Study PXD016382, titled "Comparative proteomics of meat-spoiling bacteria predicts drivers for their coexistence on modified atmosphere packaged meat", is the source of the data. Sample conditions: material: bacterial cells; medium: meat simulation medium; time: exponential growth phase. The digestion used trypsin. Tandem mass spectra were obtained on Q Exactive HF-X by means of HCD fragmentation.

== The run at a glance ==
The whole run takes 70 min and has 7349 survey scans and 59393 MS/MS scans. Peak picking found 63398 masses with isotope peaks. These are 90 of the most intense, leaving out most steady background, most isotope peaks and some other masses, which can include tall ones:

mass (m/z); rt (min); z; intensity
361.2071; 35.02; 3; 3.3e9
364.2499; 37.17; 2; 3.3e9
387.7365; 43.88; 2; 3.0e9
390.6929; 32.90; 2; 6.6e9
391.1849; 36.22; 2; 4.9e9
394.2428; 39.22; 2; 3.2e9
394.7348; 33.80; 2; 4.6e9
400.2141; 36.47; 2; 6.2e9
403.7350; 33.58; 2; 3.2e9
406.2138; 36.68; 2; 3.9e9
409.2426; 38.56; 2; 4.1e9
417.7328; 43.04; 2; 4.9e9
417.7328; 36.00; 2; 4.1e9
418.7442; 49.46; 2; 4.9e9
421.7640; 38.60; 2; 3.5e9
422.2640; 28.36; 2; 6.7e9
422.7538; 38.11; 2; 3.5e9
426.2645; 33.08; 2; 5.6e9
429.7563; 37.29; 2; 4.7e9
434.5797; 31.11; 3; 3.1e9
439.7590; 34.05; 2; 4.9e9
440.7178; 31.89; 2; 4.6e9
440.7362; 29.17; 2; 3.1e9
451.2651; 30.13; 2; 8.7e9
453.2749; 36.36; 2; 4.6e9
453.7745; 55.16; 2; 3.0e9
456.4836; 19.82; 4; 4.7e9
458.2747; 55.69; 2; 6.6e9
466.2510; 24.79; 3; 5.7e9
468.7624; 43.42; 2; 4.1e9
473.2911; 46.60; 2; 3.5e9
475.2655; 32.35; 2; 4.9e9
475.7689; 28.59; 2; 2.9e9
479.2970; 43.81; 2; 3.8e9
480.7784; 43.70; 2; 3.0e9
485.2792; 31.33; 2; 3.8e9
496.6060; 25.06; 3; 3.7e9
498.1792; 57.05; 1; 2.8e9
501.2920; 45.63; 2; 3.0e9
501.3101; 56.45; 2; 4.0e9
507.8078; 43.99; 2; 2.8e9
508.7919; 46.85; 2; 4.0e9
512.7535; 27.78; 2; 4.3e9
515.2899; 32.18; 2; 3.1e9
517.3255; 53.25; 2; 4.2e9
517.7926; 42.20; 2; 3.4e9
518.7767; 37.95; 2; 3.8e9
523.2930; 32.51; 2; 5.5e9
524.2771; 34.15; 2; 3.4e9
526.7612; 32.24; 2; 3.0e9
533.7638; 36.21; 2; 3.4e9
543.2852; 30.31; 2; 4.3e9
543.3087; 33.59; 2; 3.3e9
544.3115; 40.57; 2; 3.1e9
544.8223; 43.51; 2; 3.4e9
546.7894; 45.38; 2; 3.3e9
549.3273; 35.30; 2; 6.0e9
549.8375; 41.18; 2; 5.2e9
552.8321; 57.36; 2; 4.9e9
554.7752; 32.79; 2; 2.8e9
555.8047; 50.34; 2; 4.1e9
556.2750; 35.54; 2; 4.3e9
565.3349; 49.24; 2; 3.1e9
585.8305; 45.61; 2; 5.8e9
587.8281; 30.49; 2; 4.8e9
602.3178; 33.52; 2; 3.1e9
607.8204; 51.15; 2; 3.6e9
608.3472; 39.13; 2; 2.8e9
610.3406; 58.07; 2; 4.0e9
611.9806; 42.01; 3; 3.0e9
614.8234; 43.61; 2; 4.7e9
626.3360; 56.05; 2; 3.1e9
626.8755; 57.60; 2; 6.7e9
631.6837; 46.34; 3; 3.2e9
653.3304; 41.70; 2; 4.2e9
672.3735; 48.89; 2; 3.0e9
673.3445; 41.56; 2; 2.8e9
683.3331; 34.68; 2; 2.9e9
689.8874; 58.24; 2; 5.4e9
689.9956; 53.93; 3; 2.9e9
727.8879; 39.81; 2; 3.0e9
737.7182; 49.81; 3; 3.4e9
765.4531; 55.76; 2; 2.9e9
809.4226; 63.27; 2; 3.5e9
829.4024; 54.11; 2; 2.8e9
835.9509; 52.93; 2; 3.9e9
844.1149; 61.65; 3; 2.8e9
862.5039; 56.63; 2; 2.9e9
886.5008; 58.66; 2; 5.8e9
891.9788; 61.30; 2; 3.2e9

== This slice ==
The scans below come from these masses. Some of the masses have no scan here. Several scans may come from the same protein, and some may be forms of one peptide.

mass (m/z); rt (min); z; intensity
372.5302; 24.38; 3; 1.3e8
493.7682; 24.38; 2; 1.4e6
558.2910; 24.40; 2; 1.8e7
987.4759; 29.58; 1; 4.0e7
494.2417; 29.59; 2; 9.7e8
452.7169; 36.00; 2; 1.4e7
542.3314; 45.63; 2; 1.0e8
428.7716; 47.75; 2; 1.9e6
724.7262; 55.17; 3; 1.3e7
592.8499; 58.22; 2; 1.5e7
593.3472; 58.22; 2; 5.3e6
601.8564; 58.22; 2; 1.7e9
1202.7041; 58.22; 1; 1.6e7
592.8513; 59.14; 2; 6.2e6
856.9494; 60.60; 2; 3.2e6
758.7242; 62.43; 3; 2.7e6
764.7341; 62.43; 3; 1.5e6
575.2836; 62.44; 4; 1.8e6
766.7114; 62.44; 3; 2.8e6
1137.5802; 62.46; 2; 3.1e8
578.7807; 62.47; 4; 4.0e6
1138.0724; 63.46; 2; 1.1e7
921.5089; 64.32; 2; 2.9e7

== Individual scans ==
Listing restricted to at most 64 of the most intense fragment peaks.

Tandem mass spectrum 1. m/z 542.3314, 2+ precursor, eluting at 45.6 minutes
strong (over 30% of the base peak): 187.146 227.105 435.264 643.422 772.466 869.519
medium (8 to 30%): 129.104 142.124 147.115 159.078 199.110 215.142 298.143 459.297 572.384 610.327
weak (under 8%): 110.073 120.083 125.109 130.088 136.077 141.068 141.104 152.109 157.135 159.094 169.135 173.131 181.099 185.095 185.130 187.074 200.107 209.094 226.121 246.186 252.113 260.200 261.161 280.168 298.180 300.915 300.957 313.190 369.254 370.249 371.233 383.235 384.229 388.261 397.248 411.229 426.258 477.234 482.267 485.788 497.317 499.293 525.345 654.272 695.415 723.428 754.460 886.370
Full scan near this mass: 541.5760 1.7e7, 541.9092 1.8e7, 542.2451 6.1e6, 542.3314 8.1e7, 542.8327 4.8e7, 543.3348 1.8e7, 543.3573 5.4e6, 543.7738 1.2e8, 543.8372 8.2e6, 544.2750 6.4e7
Best match: LTPEAIAQLK
Match confidence: secure
From: ABC transporter permease (C122C_1637, A0A9Q3SXW3)
Fragment annotation: y1 = 147.115; y2 = 260.200; y3 = 388.261; y4 = 459.297; y5 = 572.384; y6 = 643.422; y7 = 772.466; y8 = 869.519; y8²⁺ = 435.264; y9²⁺ = 485.788; b2 = 215.142; y1-H2O = 129.104; y1-NH3 = 130.088; y3-H2O = 370.249; y3-NH3 = 371.233; y7-H2O = 754.460; y8-H2O²⁺ = 426.258; a2 = 187.146; internal AI-CO = 157.135; internal TP-H2O = 181.099; internal AI = 185.130; internal TP = 199.110; internal AQ = 200.107; internal PE-H2O = 209.094; internal PE = 227.105; internal PEA = 298.143; internal IAQ = 313.190; internal AIAQ = 384.229; internal PEAI = 411.229; internal PEAIA = 482.267; internal PEAIAQ = 610.327

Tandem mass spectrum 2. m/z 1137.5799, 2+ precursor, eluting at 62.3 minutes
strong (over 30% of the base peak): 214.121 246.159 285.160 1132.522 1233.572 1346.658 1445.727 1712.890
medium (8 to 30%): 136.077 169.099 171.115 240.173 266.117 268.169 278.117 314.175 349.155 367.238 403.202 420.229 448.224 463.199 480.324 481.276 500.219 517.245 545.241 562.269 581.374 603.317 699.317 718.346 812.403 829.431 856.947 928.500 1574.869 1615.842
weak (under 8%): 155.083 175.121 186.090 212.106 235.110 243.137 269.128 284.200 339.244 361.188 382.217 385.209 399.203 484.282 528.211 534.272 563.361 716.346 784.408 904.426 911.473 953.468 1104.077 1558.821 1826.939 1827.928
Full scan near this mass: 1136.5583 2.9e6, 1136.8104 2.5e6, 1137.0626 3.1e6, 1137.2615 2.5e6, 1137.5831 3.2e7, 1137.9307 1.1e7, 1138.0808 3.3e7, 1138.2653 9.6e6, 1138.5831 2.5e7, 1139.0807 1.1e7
Best match: VNAYNPGIVLTPMWDEIDAR
Match confidence: secure
From: 2,3-butanediol dehydrogenase, S-alcohol forming, (S)-acetoin-specific (C122C_1920, A0A9Q3XTX1)
Fragment annotation: y1 = 175.121; y2 = 246.159; y3 = 361.188; y5 = 603.317; y6 = 718.346; y7 = 904.426; y9 = 1132.522; y10 = 1233.572; y11 = 1346.658; y12 = 1445.727; y13 = 1558.821; y14 = 1615.842; y15 = 1712.890; y15²⁺ = 856.947; y16 = 1826.939; b2 = 214.121; b3 = 285.160; b4 = 448.224; b5 = 562.269; b7 = 716.346; b8 = 829.431; b9 = 928.500; b5-NH3 = 545.241; b7-NH3 = 699.317; b8-NH3 = 812.403; b9-NH3 = 911.473; a4 = 420.229; a5 = 534.272; internal PG = 155.083; internal GI = 171.115; internal NA = 186.090; internal NP = 212.106; internal AY = 235.110; internal EI = 243.137; internal PGI = 268.169; internal NPG = 269.128; internal YN = 278.117; internal NAY = 349.155; internal PGIV = 367.238; internal NAYN = 463.199; internal PGIVL = 480.324; internal PGIVLT = 581.374; immonium Y = 136.077; y16 iso1 = 1827.928

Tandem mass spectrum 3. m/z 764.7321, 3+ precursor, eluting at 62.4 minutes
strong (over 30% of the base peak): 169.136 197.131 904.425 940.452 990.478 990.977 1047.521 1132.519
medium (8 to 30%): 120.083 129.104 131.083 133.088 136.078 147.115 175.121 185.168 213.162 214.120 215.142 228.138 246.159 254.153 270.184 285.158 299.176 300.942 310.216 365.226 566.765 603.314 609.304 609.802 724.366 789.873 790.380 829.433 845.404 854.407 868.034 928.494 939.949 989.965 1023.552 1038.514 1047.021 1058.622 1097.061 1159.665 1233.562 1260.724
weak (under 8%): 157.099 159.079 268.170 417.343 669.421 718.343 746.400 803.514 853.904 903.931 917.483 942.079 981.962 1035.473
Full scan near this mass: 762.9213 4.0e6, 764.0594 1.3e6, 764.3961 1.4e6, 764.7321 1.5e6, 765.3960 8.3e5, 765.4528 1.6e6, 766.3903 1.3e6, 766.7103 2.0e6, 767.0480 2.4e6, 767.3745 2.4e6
Best match: VNAYNP[+15.9949]GIVLTPMWDEIDAR with an M+2 precursor
Match confidence: probable
From: 2,3-butanediol dehydrogenase, S-alcohol forming, (S)-acetoin-specific (C122C_1920, A0A9Q3XTX1)
Fragment annotation: y1 = 175.121; y2 = 246.159; y5 = 603.314; y6 = 718.343; y7 = 904.425; y8 = 1035.473; y9 = 1132.519; y9²⁺ = 566.765; y10 = 1233.562; b2 = 214.120; b3 = 285.158; immonium Y = 136.078

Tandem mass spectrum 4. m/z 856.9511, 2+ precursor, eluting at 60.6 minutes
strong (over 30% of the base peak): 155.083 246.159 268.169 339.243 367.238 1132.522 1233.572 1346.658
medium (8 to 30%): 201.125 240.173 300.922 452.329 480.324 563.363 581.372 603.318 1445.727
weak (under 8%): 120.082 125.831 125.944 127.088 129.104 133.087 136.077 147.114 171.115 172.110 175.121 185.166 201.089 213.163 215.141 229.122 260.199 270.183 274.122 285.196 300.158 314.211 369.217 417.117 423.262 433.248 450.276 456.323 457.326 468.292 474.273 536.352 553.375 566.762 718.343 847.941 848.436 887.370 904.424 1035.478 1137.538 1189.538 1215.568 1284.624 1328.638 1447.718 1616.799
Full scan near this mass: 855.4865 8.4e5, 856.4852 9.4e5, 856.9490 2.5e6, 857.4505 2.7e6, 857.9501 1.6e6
Against scan 2, the neutral mass is about 561.26 Da lighter. The peaks in common include scan 2's y2, y5, y6, y7, y9, y10, y11 and y12. Shifted by that mass: that scan's b7 to 155.083 (b2 here), b8 to 268.169 (b3 here), b9 to 367.238 (b4 here).
Best match: PGIVLTPMWDEIDAR
Match confidence: secure
From: 2,3-butanediol dehydrogenase, S-alcohol forming, (S)-acetoin-specific (C122C_1920, A0A9Q3XTX1)
Fragment annotation: y1 = 175.121; y2 = 246.159; y4 = 474.273; y5 = 603.318; y6 = 718.343; y7 = 904.424; y8 = 1035.478; y9 = 1132.522; y9²⁺ = 566.762; y10 = 1233.572; y11 = 1346.658; y12 = 1445.727; b2 = 155.083; b3 = 268.169; b4 = 367.238; b5 = 480.324; b6 = 581.372; y10-H2O = 1215.568; y11-H2O = 1328.638; b6-H2O = 563.363; a2 = 127.088; a3 = 240.173; a4 = 339.243; a5 = 452.329; a6 = 553.375; prec-H2O²⁺ = 847.941; prec-NH3²⁺ = 848.436; internal GI = 171.115; internal IV-CO = 185.166; internal ID-CO = 201.125; internal IV = 213.163; internal LT = 215.141; internal ID = 229.122; internal GIV = 270.183; internal IDA = 300.158; internal VLT = 314.211

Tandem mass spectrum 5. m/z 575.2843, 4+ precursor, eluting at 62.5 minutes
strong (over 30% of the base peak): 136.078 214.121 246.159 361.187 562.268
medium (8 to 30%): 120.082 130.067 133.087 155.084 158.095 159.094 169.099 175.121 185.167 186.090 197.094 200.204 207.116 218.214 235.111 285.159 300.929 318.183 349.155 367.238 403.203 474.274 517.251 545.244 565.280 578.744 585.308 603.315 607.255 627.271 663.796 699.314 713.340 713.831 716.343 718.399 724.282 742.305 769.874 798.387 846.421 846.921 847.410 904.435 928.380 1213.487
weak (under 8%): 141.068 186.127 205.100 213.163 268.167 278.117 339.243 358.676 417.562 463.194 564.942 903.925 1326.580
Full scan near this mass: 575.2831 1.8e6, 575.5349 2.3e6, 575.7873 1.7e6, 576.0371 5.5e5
Compared with scan 2, this peptide measures about 23.96 Da heavier. Shared peaks include that scan's b2, b3, b5, b7, y1, y2, y3 and y5. Moved by the same mass: scan 2's y6 to 742.305, y7 to 928.380.
Best match: VNAYNPGIVLTPMWDEIDAR + an aluminium ion in place of three protons (+23.958 Da) (site open)
Match confidence: probable
From: 2,3-butanediol dehydrogenase, S-alcohol forming, (S)-acetoin-specific (C122C_1920, A0A9Q3XTX1)
Fragment annotation: y1 = 175.121; y2 = 246.159; y3 = 361.187; y4 = 474.274; y5 = 603.315; y6 = 742.305; y7 = 928.380; y9²⁺ = 578.744; b2 = 214.121; b3 = 285.159; b5 = 562.268; b7 = 716.343; y1-NH3 = 158.095; y5-H2O = 585.308; b2-NH3 = 197.094; b5-NH3 = 545.244; b7-NH3 = 699.314; a2 = 186.127; internal PG = 155.084; internal IV-CO = 185.167; internal NA = 186.090; internal AY-CO = 207.116; internal IV = 213.163; internal AY = 235.111; internal PGI = 268.167; internal YN = 278.117; internal NAY = 349.155; internal PGIV = 367.238; immonium Y = 136.078; immonium W = 159.094

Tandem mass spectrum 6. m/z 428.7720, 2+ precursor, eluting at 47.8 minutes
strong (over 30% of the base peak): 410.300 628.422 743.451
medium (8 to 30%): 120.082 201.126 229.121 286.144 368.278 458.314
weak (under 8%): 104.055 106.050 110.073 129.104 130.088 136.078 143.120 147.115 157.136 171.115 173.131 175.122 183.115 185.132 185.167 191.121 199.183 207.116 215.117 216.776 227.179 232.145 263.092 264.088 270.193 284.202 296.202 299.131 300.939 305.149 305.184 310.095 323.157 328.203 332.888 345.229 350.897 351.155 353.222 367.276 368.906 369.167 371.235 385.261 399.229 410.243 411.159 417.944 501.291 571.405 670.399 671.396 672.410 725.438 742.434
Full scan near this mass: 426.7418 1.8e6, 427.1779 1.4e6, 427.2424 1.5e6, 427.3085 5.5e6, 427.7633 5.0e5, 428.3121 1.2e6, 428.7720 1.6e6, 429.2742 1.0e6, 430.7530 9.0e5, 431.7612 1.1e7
Best match: IDGILLGR
Match confidence: secure
From: 2,3-butanediol dehydrogenase, S-alcohol forming, (S)-acetoin-specific (C122C_1920, A0A9Q3XTX1)
Fragment annotation: y1 = 175.122; y2 = 232.145; y3 = 345.229; y4 = 458.314; y5 = 571.405; y6 = 628.422; y7 = 743.451; b2 = 229.121; b3 = 286.144; b4 = 399.229; y2-NH3 = 215.117; y3-NH3 = 328.203; y7-H2O = 725.438; a2 = 201.126; a4 = 371.235; internal GIL = 284.202

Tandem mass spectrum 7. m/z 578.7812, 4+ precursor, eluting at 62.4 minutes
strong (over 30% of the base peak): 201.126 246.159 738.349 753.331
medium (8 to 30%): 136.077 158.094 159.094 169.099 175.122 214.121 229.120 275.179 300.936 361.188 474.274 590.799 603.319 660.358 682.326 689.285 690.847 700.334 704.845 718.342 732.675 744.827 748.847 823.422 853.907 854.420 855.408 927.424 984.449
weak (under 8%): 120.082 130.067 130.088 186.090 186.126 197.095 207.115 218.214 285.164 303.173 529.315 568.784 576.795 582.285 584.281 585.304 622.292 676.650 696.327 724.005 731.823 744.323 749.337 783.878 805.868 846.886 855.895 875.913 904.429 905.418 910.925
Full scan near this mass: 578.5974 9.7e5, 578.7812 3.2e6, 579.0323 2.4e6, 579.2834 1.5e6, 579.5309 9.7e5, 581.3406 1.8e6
Best match: unidentified

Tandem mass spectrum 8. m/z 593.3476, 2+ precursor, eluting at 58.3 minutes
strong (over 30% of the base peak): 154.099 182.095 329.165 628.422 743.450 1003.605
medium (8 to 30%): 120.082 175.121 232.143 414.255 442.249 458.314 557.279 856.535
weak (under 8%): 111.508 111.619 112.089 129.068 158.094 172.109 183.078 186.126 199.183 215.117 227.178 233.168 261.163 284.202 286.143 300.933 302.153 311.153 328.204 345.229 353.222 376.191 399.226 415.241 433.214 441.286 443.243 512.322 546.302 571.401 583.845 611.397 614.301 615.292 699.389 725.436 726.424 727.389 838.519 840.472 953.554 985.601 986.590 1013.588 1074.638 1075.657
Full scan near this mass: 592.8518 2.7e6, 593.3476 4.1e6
Compared with scan 6, the neutral mass is about 329.15 Da heavier. The peaks in common include that scan's y1, y2, y3, y4, y5, y6 and y7.
Best match: [-17.0265]-QAFIDGILLGR
Match confidence: probable
From: 2,3-butanediol dehydrogenase, S-alcohol forming, (S)-acetoin-specific (C122C_1920, A0A9Q3XTX1)
Fragment annotation: y1 = 175.121; y2 = 232.143; y3 = 345.229; y4 = 458.314; y5 = 571.401; y6 = 628.422; y7 = 743.450; y8 = 856.535; y9 = 1003.605; y10 = 1074.638; b2 = 183.078; y1-NH3 = 158.094; y2-NH3 = 215.117; y3-NH3 = 328.204; y4-NH3 = 441.286; y6-NH3 = 611.397; y7-H2O = 725.436; y7-NH3 = 726.424; y8-H2O = 838.519; y9-H2O = 985.601; a3 = 302.153; internal IL-CO = 199.183; internal IL = 227.178; internal FI-CO = 233.168; internal FI = 261.163; internal GIL = 284.202; internal IDG = 286.143; internal FID = 376.191; internal IDGI = 399.226; internal FIDG = 433.214; immonium R-NH3 = 112.089; immonium F = 120.082

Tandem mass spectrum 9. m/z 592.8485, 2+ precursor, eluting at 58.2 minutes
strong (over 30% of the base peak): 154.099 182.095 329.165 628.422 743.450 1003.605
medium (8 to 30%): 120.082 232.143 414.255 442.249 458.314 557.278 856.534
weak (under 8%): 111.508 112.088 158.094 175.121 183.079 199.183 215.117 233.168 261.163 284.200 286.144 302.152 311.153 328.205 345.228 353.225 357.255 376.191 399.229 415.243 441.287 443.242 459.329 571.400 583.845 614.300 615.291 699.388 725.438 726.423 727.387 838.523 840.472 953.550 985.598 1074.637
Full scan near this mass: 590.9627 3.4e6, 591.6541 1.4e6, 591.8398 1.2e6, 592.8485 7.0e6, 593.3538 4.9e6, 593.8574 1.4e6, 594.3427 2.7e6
Best match: no confident match

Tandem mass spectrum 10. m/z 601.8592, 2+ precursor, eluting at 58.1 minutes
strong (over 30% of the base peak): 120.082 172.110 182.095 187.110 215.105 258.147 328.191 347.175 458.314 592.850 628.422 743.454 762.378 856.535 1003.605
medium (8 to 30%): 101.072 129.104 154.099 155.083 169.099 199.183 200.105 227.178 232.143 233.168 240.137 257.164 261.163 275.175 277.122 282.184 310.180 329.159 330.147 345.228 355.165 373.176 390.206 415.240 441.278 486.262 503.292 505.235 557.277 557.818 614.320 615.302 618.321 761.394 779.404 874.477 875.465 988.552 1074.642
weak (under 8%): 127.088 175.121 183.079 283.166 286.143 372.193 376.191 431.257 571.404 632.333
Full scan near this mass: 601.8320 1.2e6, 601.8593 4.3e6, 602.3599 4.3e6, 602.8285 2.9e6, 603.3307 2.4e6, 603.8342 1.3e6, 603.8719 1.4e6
Relative to scan 8, this peptide measures about 17.02 Da heavier. The peaks in common include that scan's y3, y4, y5, y6, y7, y8, y9 and y10. Shifted by that mass: that scan's b2 to 200.105.
Best match: QAFIDGILLGR
Match confidence: secure
From: 2,3-butanediol dehydrogenase, S-alcohol forming, (S)-acetoin-specific (C122C_1920, A0A9Q3XTX1)
Fragment annotation: y1 = 175.121; y2 = 232.143; y3 = 345.228; y4 = 458.314; y5 = 571.404; y6 = 628.422; y7 = 743.454; y8 = 856.535; y9 = 1003.605; y10 = 1074.642; b2 = 200.105; b3 = 347.175; b2-H2O = 182.095; b2-NH3 = 183.079; b3-NH3 = 330.147; b5-H2O = 557.277; a1 = 101.072; a2 = 172.110; prec-H2O²⁺ = 592.850; internal IL-CO = 199.183; internal IL = 227.178; internal FI-CO = 233.168; internal FI = 261.163; internal IDG = 286.143; internal FID = 376.191; immonium F = 120.082

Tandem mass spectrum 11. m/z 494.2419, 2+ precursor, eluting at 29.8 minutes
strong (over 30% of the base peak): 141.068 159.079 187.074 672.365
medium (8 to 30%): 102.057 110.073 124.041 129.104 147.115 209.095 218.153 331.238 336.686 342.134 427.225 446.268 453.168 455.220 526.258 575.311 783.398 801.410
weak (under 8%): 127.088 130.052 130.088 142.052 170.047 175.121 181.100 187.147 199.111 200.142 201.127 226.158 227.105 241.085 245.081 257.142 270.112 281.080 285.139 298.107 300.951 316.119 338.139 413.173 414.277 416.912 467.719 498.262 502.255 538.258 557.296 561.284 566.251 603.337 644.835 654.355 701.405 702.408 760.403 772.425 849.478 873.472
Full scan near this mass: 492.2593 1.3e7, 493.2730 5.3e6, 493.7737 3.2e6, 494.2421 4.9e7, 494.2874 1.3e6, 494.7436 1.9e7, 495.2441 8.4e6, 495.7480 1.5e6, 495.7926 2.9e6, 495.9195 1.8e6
Best match: GEEPEDIAK
Match confidence: secure
From: 2,3-butanediol dehydrogenase, S-alcohol forming, (S)-acetoin-specific (C122C_1920, A0A9Q3XTX1)
Fragment annotation: y1 = 147.115; y2 = 218.153; y3 = 331.238; y4 = 446.268; y5 = 575.311; y6 = 672.365; y6²⁺ = 336.686; y7 = 801.410; b2 = 187.074; b3 = 316.119; b4 = 413.173; y1-H2O = 129.104; y1-NH3 = 130.088; y2-H2O = 200.142; y2-NH3 = 201.127; y5-H2O = 557.296; y6-H2O = 654.355; y7-H2O = 783.398; b3-H2O = 298.107; a2 = 159.079; internal EP-CO = 199.111; internal EP-H2O = 209.095; internal EP = 227.105; internal ED = 245.081; internal PED = 342.134; internal PEDI = 455.220; internal PEDIA = 526.258; immonium E = 102.057

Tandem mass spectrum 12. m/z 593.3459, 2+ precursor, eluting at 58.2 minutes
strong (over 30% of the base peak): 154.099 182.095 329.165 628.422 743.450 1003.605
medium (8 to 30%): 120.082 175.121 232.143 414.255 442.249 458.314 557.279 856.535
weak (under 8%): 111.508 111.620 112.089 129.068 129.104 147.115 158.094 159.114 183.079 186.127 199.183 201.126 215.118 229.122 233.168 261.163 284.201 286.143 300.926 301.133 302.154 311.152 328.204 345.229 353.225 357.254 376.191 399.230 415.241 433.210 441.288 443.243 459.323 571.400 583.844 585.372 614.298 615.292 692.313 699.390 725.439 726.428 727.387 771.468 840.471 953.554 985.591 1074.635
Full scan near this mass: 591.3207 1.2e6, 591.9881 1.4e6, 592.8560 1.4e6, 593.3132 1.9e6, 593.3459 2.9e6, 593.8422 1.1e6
Same precursor as scan 8 and at about the same time. Recurring here: scan 8's y3, y4, y5, y6, y7, y8, y9 and y10.
Best match: [-17.0265]-QAFIDGILLGR
Match confidence: secure
From: 2,3-butanediol dehydrogenase, S-alcohol forming, (S)-acetoin-specific (C122C_1920, A0A9Q3XTX1)
Fragment annotation: y1 = 175.121; y2 = 232.143; y3 = 345.229; y4 = 458.314; y5 = 571.400; y6 = 628.422; y7 = 743.450; y8 = 856.535; y9 = 1003.605; y10 = 1074.635; b2 = 183.079; y1-NH3 = 158.094; y2-NH3 = 215.118; y3-NH3 = 328.204; y4-NH3 = 441.288; y7-H2O = 725.439; y7-NH3 = 726.428; y9-H2O = 985.591; a3 = 302.154; internal ID-CO = 201.126; internal ID = 229.122; internal FI-CO = 233.168; internal FI = 261.163; internal GIL = 284.201; internal IDG = 286.143; internal FID = 376.191; internal IDGI = 399.230; internal FIDG = 433.210; immonium R-NH3 = 112.089; immonium F = 120.082

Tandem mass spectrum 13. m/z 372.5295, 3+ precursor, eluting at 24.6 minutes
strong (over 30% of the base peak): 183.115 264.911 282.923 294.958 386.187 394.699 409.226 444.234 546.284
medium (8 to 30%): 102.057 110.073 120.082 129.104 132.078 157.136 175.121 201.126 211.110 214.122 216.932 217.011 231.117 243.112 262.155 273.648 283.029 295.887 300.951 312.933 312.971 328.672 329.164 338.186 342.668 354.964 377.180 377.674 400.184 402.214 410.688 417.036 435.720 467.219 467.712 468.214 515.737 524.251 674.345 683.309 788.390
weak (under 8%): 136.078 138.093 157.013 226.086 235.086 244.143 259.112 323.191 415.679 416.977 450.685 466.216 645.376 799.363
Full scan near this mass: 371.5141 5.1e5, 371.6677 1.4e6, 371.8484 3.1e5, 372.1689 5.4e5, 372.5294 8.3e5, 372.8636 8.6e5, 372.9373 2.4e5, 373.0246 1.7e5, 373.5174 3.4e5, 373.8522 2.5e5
Best match: EVVNQHAYR
Match confidence: secure
From: ABC transporter permease (C122C_1637, A0A9Q3SXW3)
Fragment annotation: y1 = 175.121; y2 = 338.186; y3 = 409.226; y4 = 546.284; y4²⁺ = 273.648; y5 = 674.345; y6 = 788.390; y6²⁺ = 394.699; y7²⁺ = 444.234; y5-NH3²⁺ = 329.164; y6-NH3²⁺ = 386.187; y7-NH3²⁺ = 435.720; b2-H2O = 211.110; a1 = 102.057; a2 = 201.126; immonium H = 110.073; immonium Y = 136.078

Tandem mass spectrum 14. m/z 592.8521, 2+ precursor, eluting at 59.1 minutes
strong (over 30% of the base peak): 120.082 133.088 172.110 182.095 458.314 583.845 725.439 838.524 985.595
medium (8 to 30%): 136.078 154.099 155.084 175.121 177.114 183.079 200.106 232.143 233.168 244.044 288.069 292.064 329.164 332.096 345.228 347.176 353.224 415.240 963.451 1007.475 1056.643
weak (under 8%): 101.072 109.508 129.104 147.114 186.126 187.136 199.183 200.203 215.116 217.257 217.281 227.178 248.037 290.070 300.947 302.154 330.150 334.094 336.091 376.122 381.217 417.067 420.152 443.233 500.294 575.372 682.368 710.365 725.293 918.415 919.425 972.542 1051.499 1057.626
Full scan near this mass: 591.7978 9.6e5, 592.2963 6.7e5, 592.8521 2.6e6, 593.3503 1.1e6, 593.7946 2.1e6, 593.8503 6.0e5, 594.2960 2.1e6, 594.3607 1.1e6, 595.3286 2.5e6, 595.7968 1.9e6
Against scan 10, this peptide measures about 18.01 Da lighter. Shared peaks include scan 10's b2, b3, y1, y2, y3 and y4. Moved by the same mass: that scan's y7 to 725.439, y8 to 838.524, y9 to 985.595.
Best match: QAFID[-18.0106]GILLGR
Match confidence: probable
From: 2,3-butanediol dehydrogenase, S-alcohol forming, (S)-acetoin-specific (C122C_1920, A0A9Q3XTX1)
Fragment annotation: y1 = 175.121; y2 = 232.143; y3 = 345.228; y4 = 458.314; y7 = 725.439; y8 = 838.524; y9 = 985.595; b2 = 200.106; b3 = 347.176; y2-NH3 = 215.116; b2-H2O = 182.095; b2-NH3 = 183.079; b3-H2O = 329.164; b3-NH3 = 330.150; b4-NH3 = 443.233; b7-NH3 = 710.365; a1 = 101.072; a2 = 172.110; prec-H2O²⁺ = 583.845; internal IL-CO = 199.183; internal IL = 227.178; internal ID[-18.0106]GI = 381.217; immonium F = 120.082

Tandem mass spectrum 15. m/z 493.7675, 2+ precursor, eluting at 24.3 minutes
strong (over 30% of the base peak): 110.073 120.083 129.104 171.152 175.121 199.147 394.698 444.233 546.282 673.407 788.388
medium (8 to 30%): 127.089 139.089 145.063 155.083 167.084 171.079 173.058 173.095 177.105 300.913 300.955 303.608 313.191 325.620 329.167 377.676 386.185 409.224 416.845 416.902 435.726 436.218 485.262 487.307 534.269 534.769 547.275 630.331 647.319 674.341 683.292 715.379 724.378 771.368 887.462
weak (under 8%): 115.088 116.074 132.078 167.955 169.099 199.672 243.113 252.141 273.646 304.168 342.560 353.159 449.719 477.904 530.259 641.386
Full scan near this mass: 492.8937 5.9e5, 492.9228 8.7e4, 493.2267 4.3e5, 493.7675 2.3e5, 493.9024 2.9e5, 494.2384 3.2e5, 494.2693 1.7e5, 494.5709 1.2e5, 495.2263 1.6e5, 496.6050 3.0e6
Against scan 13, this peptide measures about 129.05 Da lighter. The two peak together, so the shorter may have broken off the longer in the ion source. Recurring here: that scan's y1, y3, y4, y4²⁺, y5, y6, y6²⁺ and y7²⁺.
Best match: VVNQHAYR
Match confidence: secure
From: ABC transporter permease (C122C_1637, A0A9Q3SXW3)
Fragment annotation: y1 = 175.121; y3 = 409.224; y4 = 546.282; y4²⁺ = 273.646; y5 = 674.341; y6 = 788.388; y6²⁺ = 394.698; y7 = 887.462; y7²⁺ = 444.233; b2 = 199.147; b3 = 313.191; y5-NH3²⁺ = 329.167; y6-NH3 = 771.368; y6-NH3²⁺ = 386.185; y7-NH3²⁺ = 435.726; a2 = 171.152; internal NQ = 243.113; immonium H = 110.073

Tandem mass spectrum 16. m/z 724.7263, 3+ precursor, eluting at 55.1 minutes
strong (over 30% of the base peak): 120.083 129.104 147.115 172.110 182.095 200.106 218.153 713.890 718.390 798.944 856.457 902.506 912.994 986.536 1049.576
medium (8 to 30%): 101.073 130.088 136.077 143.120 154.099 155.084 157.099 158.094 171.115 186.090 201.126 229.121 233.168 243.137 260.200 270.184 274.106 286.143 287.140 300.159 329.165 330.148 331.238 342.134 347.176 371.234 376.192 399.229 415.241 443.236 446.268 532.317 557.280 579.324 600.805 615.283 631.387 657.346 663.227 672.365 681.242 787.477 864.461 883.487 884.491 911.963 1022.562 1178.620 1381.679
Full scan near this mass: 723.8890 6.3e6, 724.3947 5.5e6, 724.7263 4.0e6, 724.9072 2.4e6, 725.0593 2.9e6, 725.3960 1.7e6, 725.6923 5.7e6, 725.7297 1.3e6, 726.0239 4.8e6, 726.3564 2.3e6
Best match: QAFIDGILLGRGEEPEDIAK with an M+1 precursor
Match confidence: secure
From: 2,3-butanediol dehydrogenase, S-alcohol forming, (S)-acetoin-specific (C122C_1920, A0A9Q3XTX1)
Fragment annotation: y1 = 147.115; y2 = 218.153; y3 = 331.238; y4 = 446.268; y6 = 672.365; y11²⁺ = 600.805; y12²⁺ = 657.346; y13²⁺ = 713.890; y15²⁺ = 798.944; y16²⁺ = 856.457; y17²⁺ = 912.994; y18²⁺ = 986.536; b2 = 200.106; b3 = 347.176; y1-H2O = 129.104; y1-NH3 = 130.088; y2-NH3 = 201.126; b2-H2O = 182.095; b3-H2O = 329.165; b3-NH3 = 330.148; b4-NH3 = 443.236; b5-H2O = 557.280; b6-NH3 = 615.283; b17-H2O²⁺ = 911.963; a1 = 101.073; a2 = 172.110; prec-H2O³⁺ = 718.390; internal GI-CO = 143.120; internal GI = 171.115; internal ID = 229.121; internal IDG = 286.143; internal DIA = 300.159; internal PED = 342.134; internal FID = 376.192; internal IDGI = 399.229; immonium F = 120.083

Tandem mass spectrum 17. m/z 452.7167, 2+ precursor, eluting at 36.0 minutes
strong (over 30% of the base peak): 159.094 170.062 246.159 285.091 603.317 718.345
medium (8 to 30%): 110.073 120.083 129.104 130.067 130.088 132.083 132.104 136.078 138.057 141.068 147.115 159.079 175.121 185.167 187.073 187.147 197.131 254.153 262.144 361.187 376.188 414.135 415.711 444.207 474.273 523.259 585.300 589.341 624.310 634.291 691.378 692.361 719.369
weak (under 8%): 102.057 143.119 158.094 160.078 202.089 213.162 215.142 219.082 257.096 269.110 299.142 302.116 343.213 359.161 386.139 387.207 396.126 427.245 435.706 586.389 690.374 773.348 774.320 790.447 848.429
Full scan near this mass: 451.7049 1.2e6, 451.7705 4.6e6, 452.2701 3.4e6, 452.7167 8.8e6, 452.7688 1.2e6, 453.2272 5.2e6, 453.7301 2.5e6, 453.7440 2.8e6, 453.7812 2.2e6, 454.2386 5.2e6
Relative to scan 4, the neutral mass is about 808.47 Da lighter. Recurring here: scan 4's y1, y2, y4, y5 and y6.
Best match: WDEIDAR
Match confidence: secure
From: 2,3-butanediol dehydrogenase, S-alcohol forming, (S)-acetoin-specific (C122C_1920, A0A9Q3XTX1)
Fragment annotation: y1 = 175.121; y2 = 246.159; y3 = 361.187; y4 = 474.273; y5 = 603.317; y6 = 718.345; b2 = 302.116; y1-NH3 = 158.094; prec-NH3²⁺ = 444.207; immonium E = 102.057; immonium W = 159.094

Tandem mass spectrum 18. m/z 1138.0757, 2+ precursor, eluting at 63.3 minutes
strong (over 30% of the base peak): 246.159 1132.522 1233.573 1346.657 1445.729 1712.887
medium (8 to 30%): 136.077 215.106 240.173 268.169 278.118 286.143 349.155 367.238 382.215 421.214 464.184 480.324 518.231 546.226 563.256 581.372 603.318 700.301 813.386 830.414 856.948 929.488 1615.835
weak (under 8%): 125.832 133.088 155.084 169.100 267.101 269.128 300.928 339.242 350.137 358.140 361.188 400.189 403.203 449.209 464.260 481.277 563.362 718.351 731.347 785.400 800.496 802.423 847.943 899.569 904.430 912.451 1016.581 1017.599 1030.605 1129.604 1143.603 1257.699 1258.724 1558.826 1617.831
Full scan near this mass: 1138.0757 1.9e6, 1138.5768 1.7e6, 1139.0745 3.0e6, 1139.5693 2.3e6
Against scan 2, this peptide measures about 0.99 Da heavier. Shared peaks include scan 2's y9, y10, y11, y12, y13, y14, y15 and y15²⁺. Moved by the same mass: scan 2's b2 to 215.106, b3 to 286.143, b4 to 449.209, b5 to 563.256, b8 to 830.414.
Best match: VN[+0.9840]AYNPGIVLTPMWDEIDAR
Match confidence: secure
From: 2,3-butanediol dehydrogenase, S-alcohol forming, (S)-acetoin-specific (C122C_1920, A0A9Q3XTX1)
Fragment annotation: y2 = 246.159; y3 = 361.188; y5 = 603.318; y6 = 718.351; y7 = 904.430; y9 = 1132.522; y10 = 1233.573; y11 = 1346.657; y12 = 1445.729; y13 = 1558.826; y14 = 1615.835; y15 = 1712.887; y15²⁺ = 856.948; b2 = 215.106; b3 = 286.143; b4 = 449.209; b5 = 563.256; b8 = 830.414; b9 = 929.488; y15-H2O²⁺ = 847.943; b5-NH3 = 546.226; b7-NH3 = 700.301; b8-NH3 = 813.386; b9-NH3 = 912.451; a4 = 421.214; a8 = 802.423; internal PG = 155.084; internal PGI = 268.169; internal NPG = 269.128; internal YN = 278.118; internal AYN = 349.155; internal N[+0.9840]AY = 350.137; internal PGIV = 367.238; internal NPGI = 382.215; internal N[+0.9840]AYN = 464.184; internal PGIVL = 480.324; internal PGIVLT = 581.372; immonium Y = 136.077

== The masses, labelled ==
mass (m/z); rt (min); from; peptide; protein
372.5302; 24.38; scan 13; EVVNQHAYR; ABC transporter permease (A0A9Q3SXW3)
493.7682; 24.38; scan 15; VVNQHAYR; ABC transporter permease (A0A9Q3SXW3)
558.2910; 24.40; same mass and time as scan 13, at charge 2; EVVNQHAYR; ABC transporter permease (A0A9Q3SXW3)
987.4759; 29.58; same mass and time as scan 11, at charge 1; GEEPEDIAK; 2,3-butanediol dehydrogenase, S-alcohol forming, (S)-acetoin-specific (A0A9Q3XTX1)
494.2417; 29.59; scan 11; GEEPEDIAK; 2,3-butanediol dehydrogenase, S-alcohol forming, (S)-acetoin-specific (A0A9Q3XTX1)
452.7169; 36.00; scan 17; WDEIDAR; 2,3-butanediol dehydrogenase, S-alcohol forming, (S)-acetoin-specific (A0A9Q3XTX1)
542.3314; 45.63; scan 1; LTPEAIAQLK; ABC transporter permease (A0A9Q3SXW3)
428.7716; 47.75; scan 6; IDGILLGR; 2,3-butanediol dehydrogenase, S-alcohol forming, (S)-acetoin-specific (A0A9Q3XTX1)
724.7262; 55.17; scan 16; QAFIDGILLGRGEEPEDIAK with an M+1 precursor; 2,3-butanediol dehydrogenase, S-alcohol forming, (S)-acetoin-specific (A0A9Q3XTX1)
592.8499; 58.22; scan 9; no label; -
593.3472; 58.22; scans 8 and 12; [-17.0265]-QAFIDGILLGR; 2,3-butanediol dehydrogenase, S-alcohol forming, (S)-acetoin-specific (A0A9Q3XTX1)
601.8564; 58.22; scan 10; QAFIDGILLGR; 2,3-butanediol dehydrogenase, S-alcohol forming, (S)-acetoin-specific (A0A9Q3XTX1)
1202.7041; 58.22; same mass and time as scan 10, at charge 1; QAFIDGILLGR; 2,3-butanediol dehydrogenase, S-alcohol forming, (S)-acetoin-specific (A0A9Q3XTX1)
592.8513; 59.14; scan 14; QAFID[-18.0106]GILLGR; 2,3-butanediol dehydrogenase, S-alcohol forming, (S)-acetoin-specific (A0A9Q3XTX1)
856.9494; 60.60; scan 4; PGIVLTPMWDEIDAR; 2,3-butanediol dehydrogenase, S-alcohol forming, (S)-acetoin-specific (A0A9Q3XTX1)
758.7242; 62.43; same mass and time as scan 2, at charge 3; VNAYNPGIVLTPMWDEIDAR; 2,3-butanediol dehydrogenase, S-alcohol forming, (S)-acetoin-specific (A0A9Q3XTX1)
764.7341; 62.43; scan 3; VNAYNP[+15.9949]GIVLTPMWDEIDAR with an M+2 precursor; 2,3-butanediol dehydrogenase, S-alcohol forming, (S)-acetoin-specific (A0A9Q3XTX1)
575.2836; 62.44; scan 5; VNAYNPGIVLTPMWDEIDAR with an aluminium ion in place of three protons (+23.958 Da); the site is not settled; 2,3-butanediol dehydrogenase, S-alcohol forming, (S)-acetoin-specific (A0A9Q3XTX1)
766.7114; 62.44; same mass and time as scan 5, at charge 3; VNAYNPGIVLTPMWDEIDAR with an aluminium ion in place of three protons (+23.958 Da); the site is not settled; 2,3-butanediol dehydrogenase, S-alcohol forming, (S)-acetoin-specific (A0A9Q3XTX1)
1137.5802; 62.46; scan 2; VNAYNPGIVLTPMWDEIDAR; 2,3-butanediol dehydrogenase, S-alcohol forming, (S)-acetoin-specific (A0A9Q3XTX1)
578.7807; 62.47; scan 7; no label; -
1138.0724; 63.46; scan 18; VN[+0.9840]AYNPGIVLTPMWDEIDAR; 2,3-butanediol dehydrogenase, S-alcohol forming, (S)-acetoin-specific (A0A9Q3XTX1)
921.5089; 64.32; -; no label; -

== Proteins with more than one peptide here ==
- Scans 1, 13 and 15: 3 peptides of ABC transporter permease (C122C_1637, A0A9Q3SXW3). These scans cover residues 40-49 and 216-224 of its 305 residues.
- Scans 2, 3, 4, 5, 6, 8, 10, 11, 12, 14, 16, 17 and 18: 7 peptides of 2,3-butanediol dehydrogenase, S-alcohol forming, (S)-acetoin-specific (C122C_1920, A0A9Q3XTX1). These scans cover residues 179-198 and 212-231 of its 258 residues.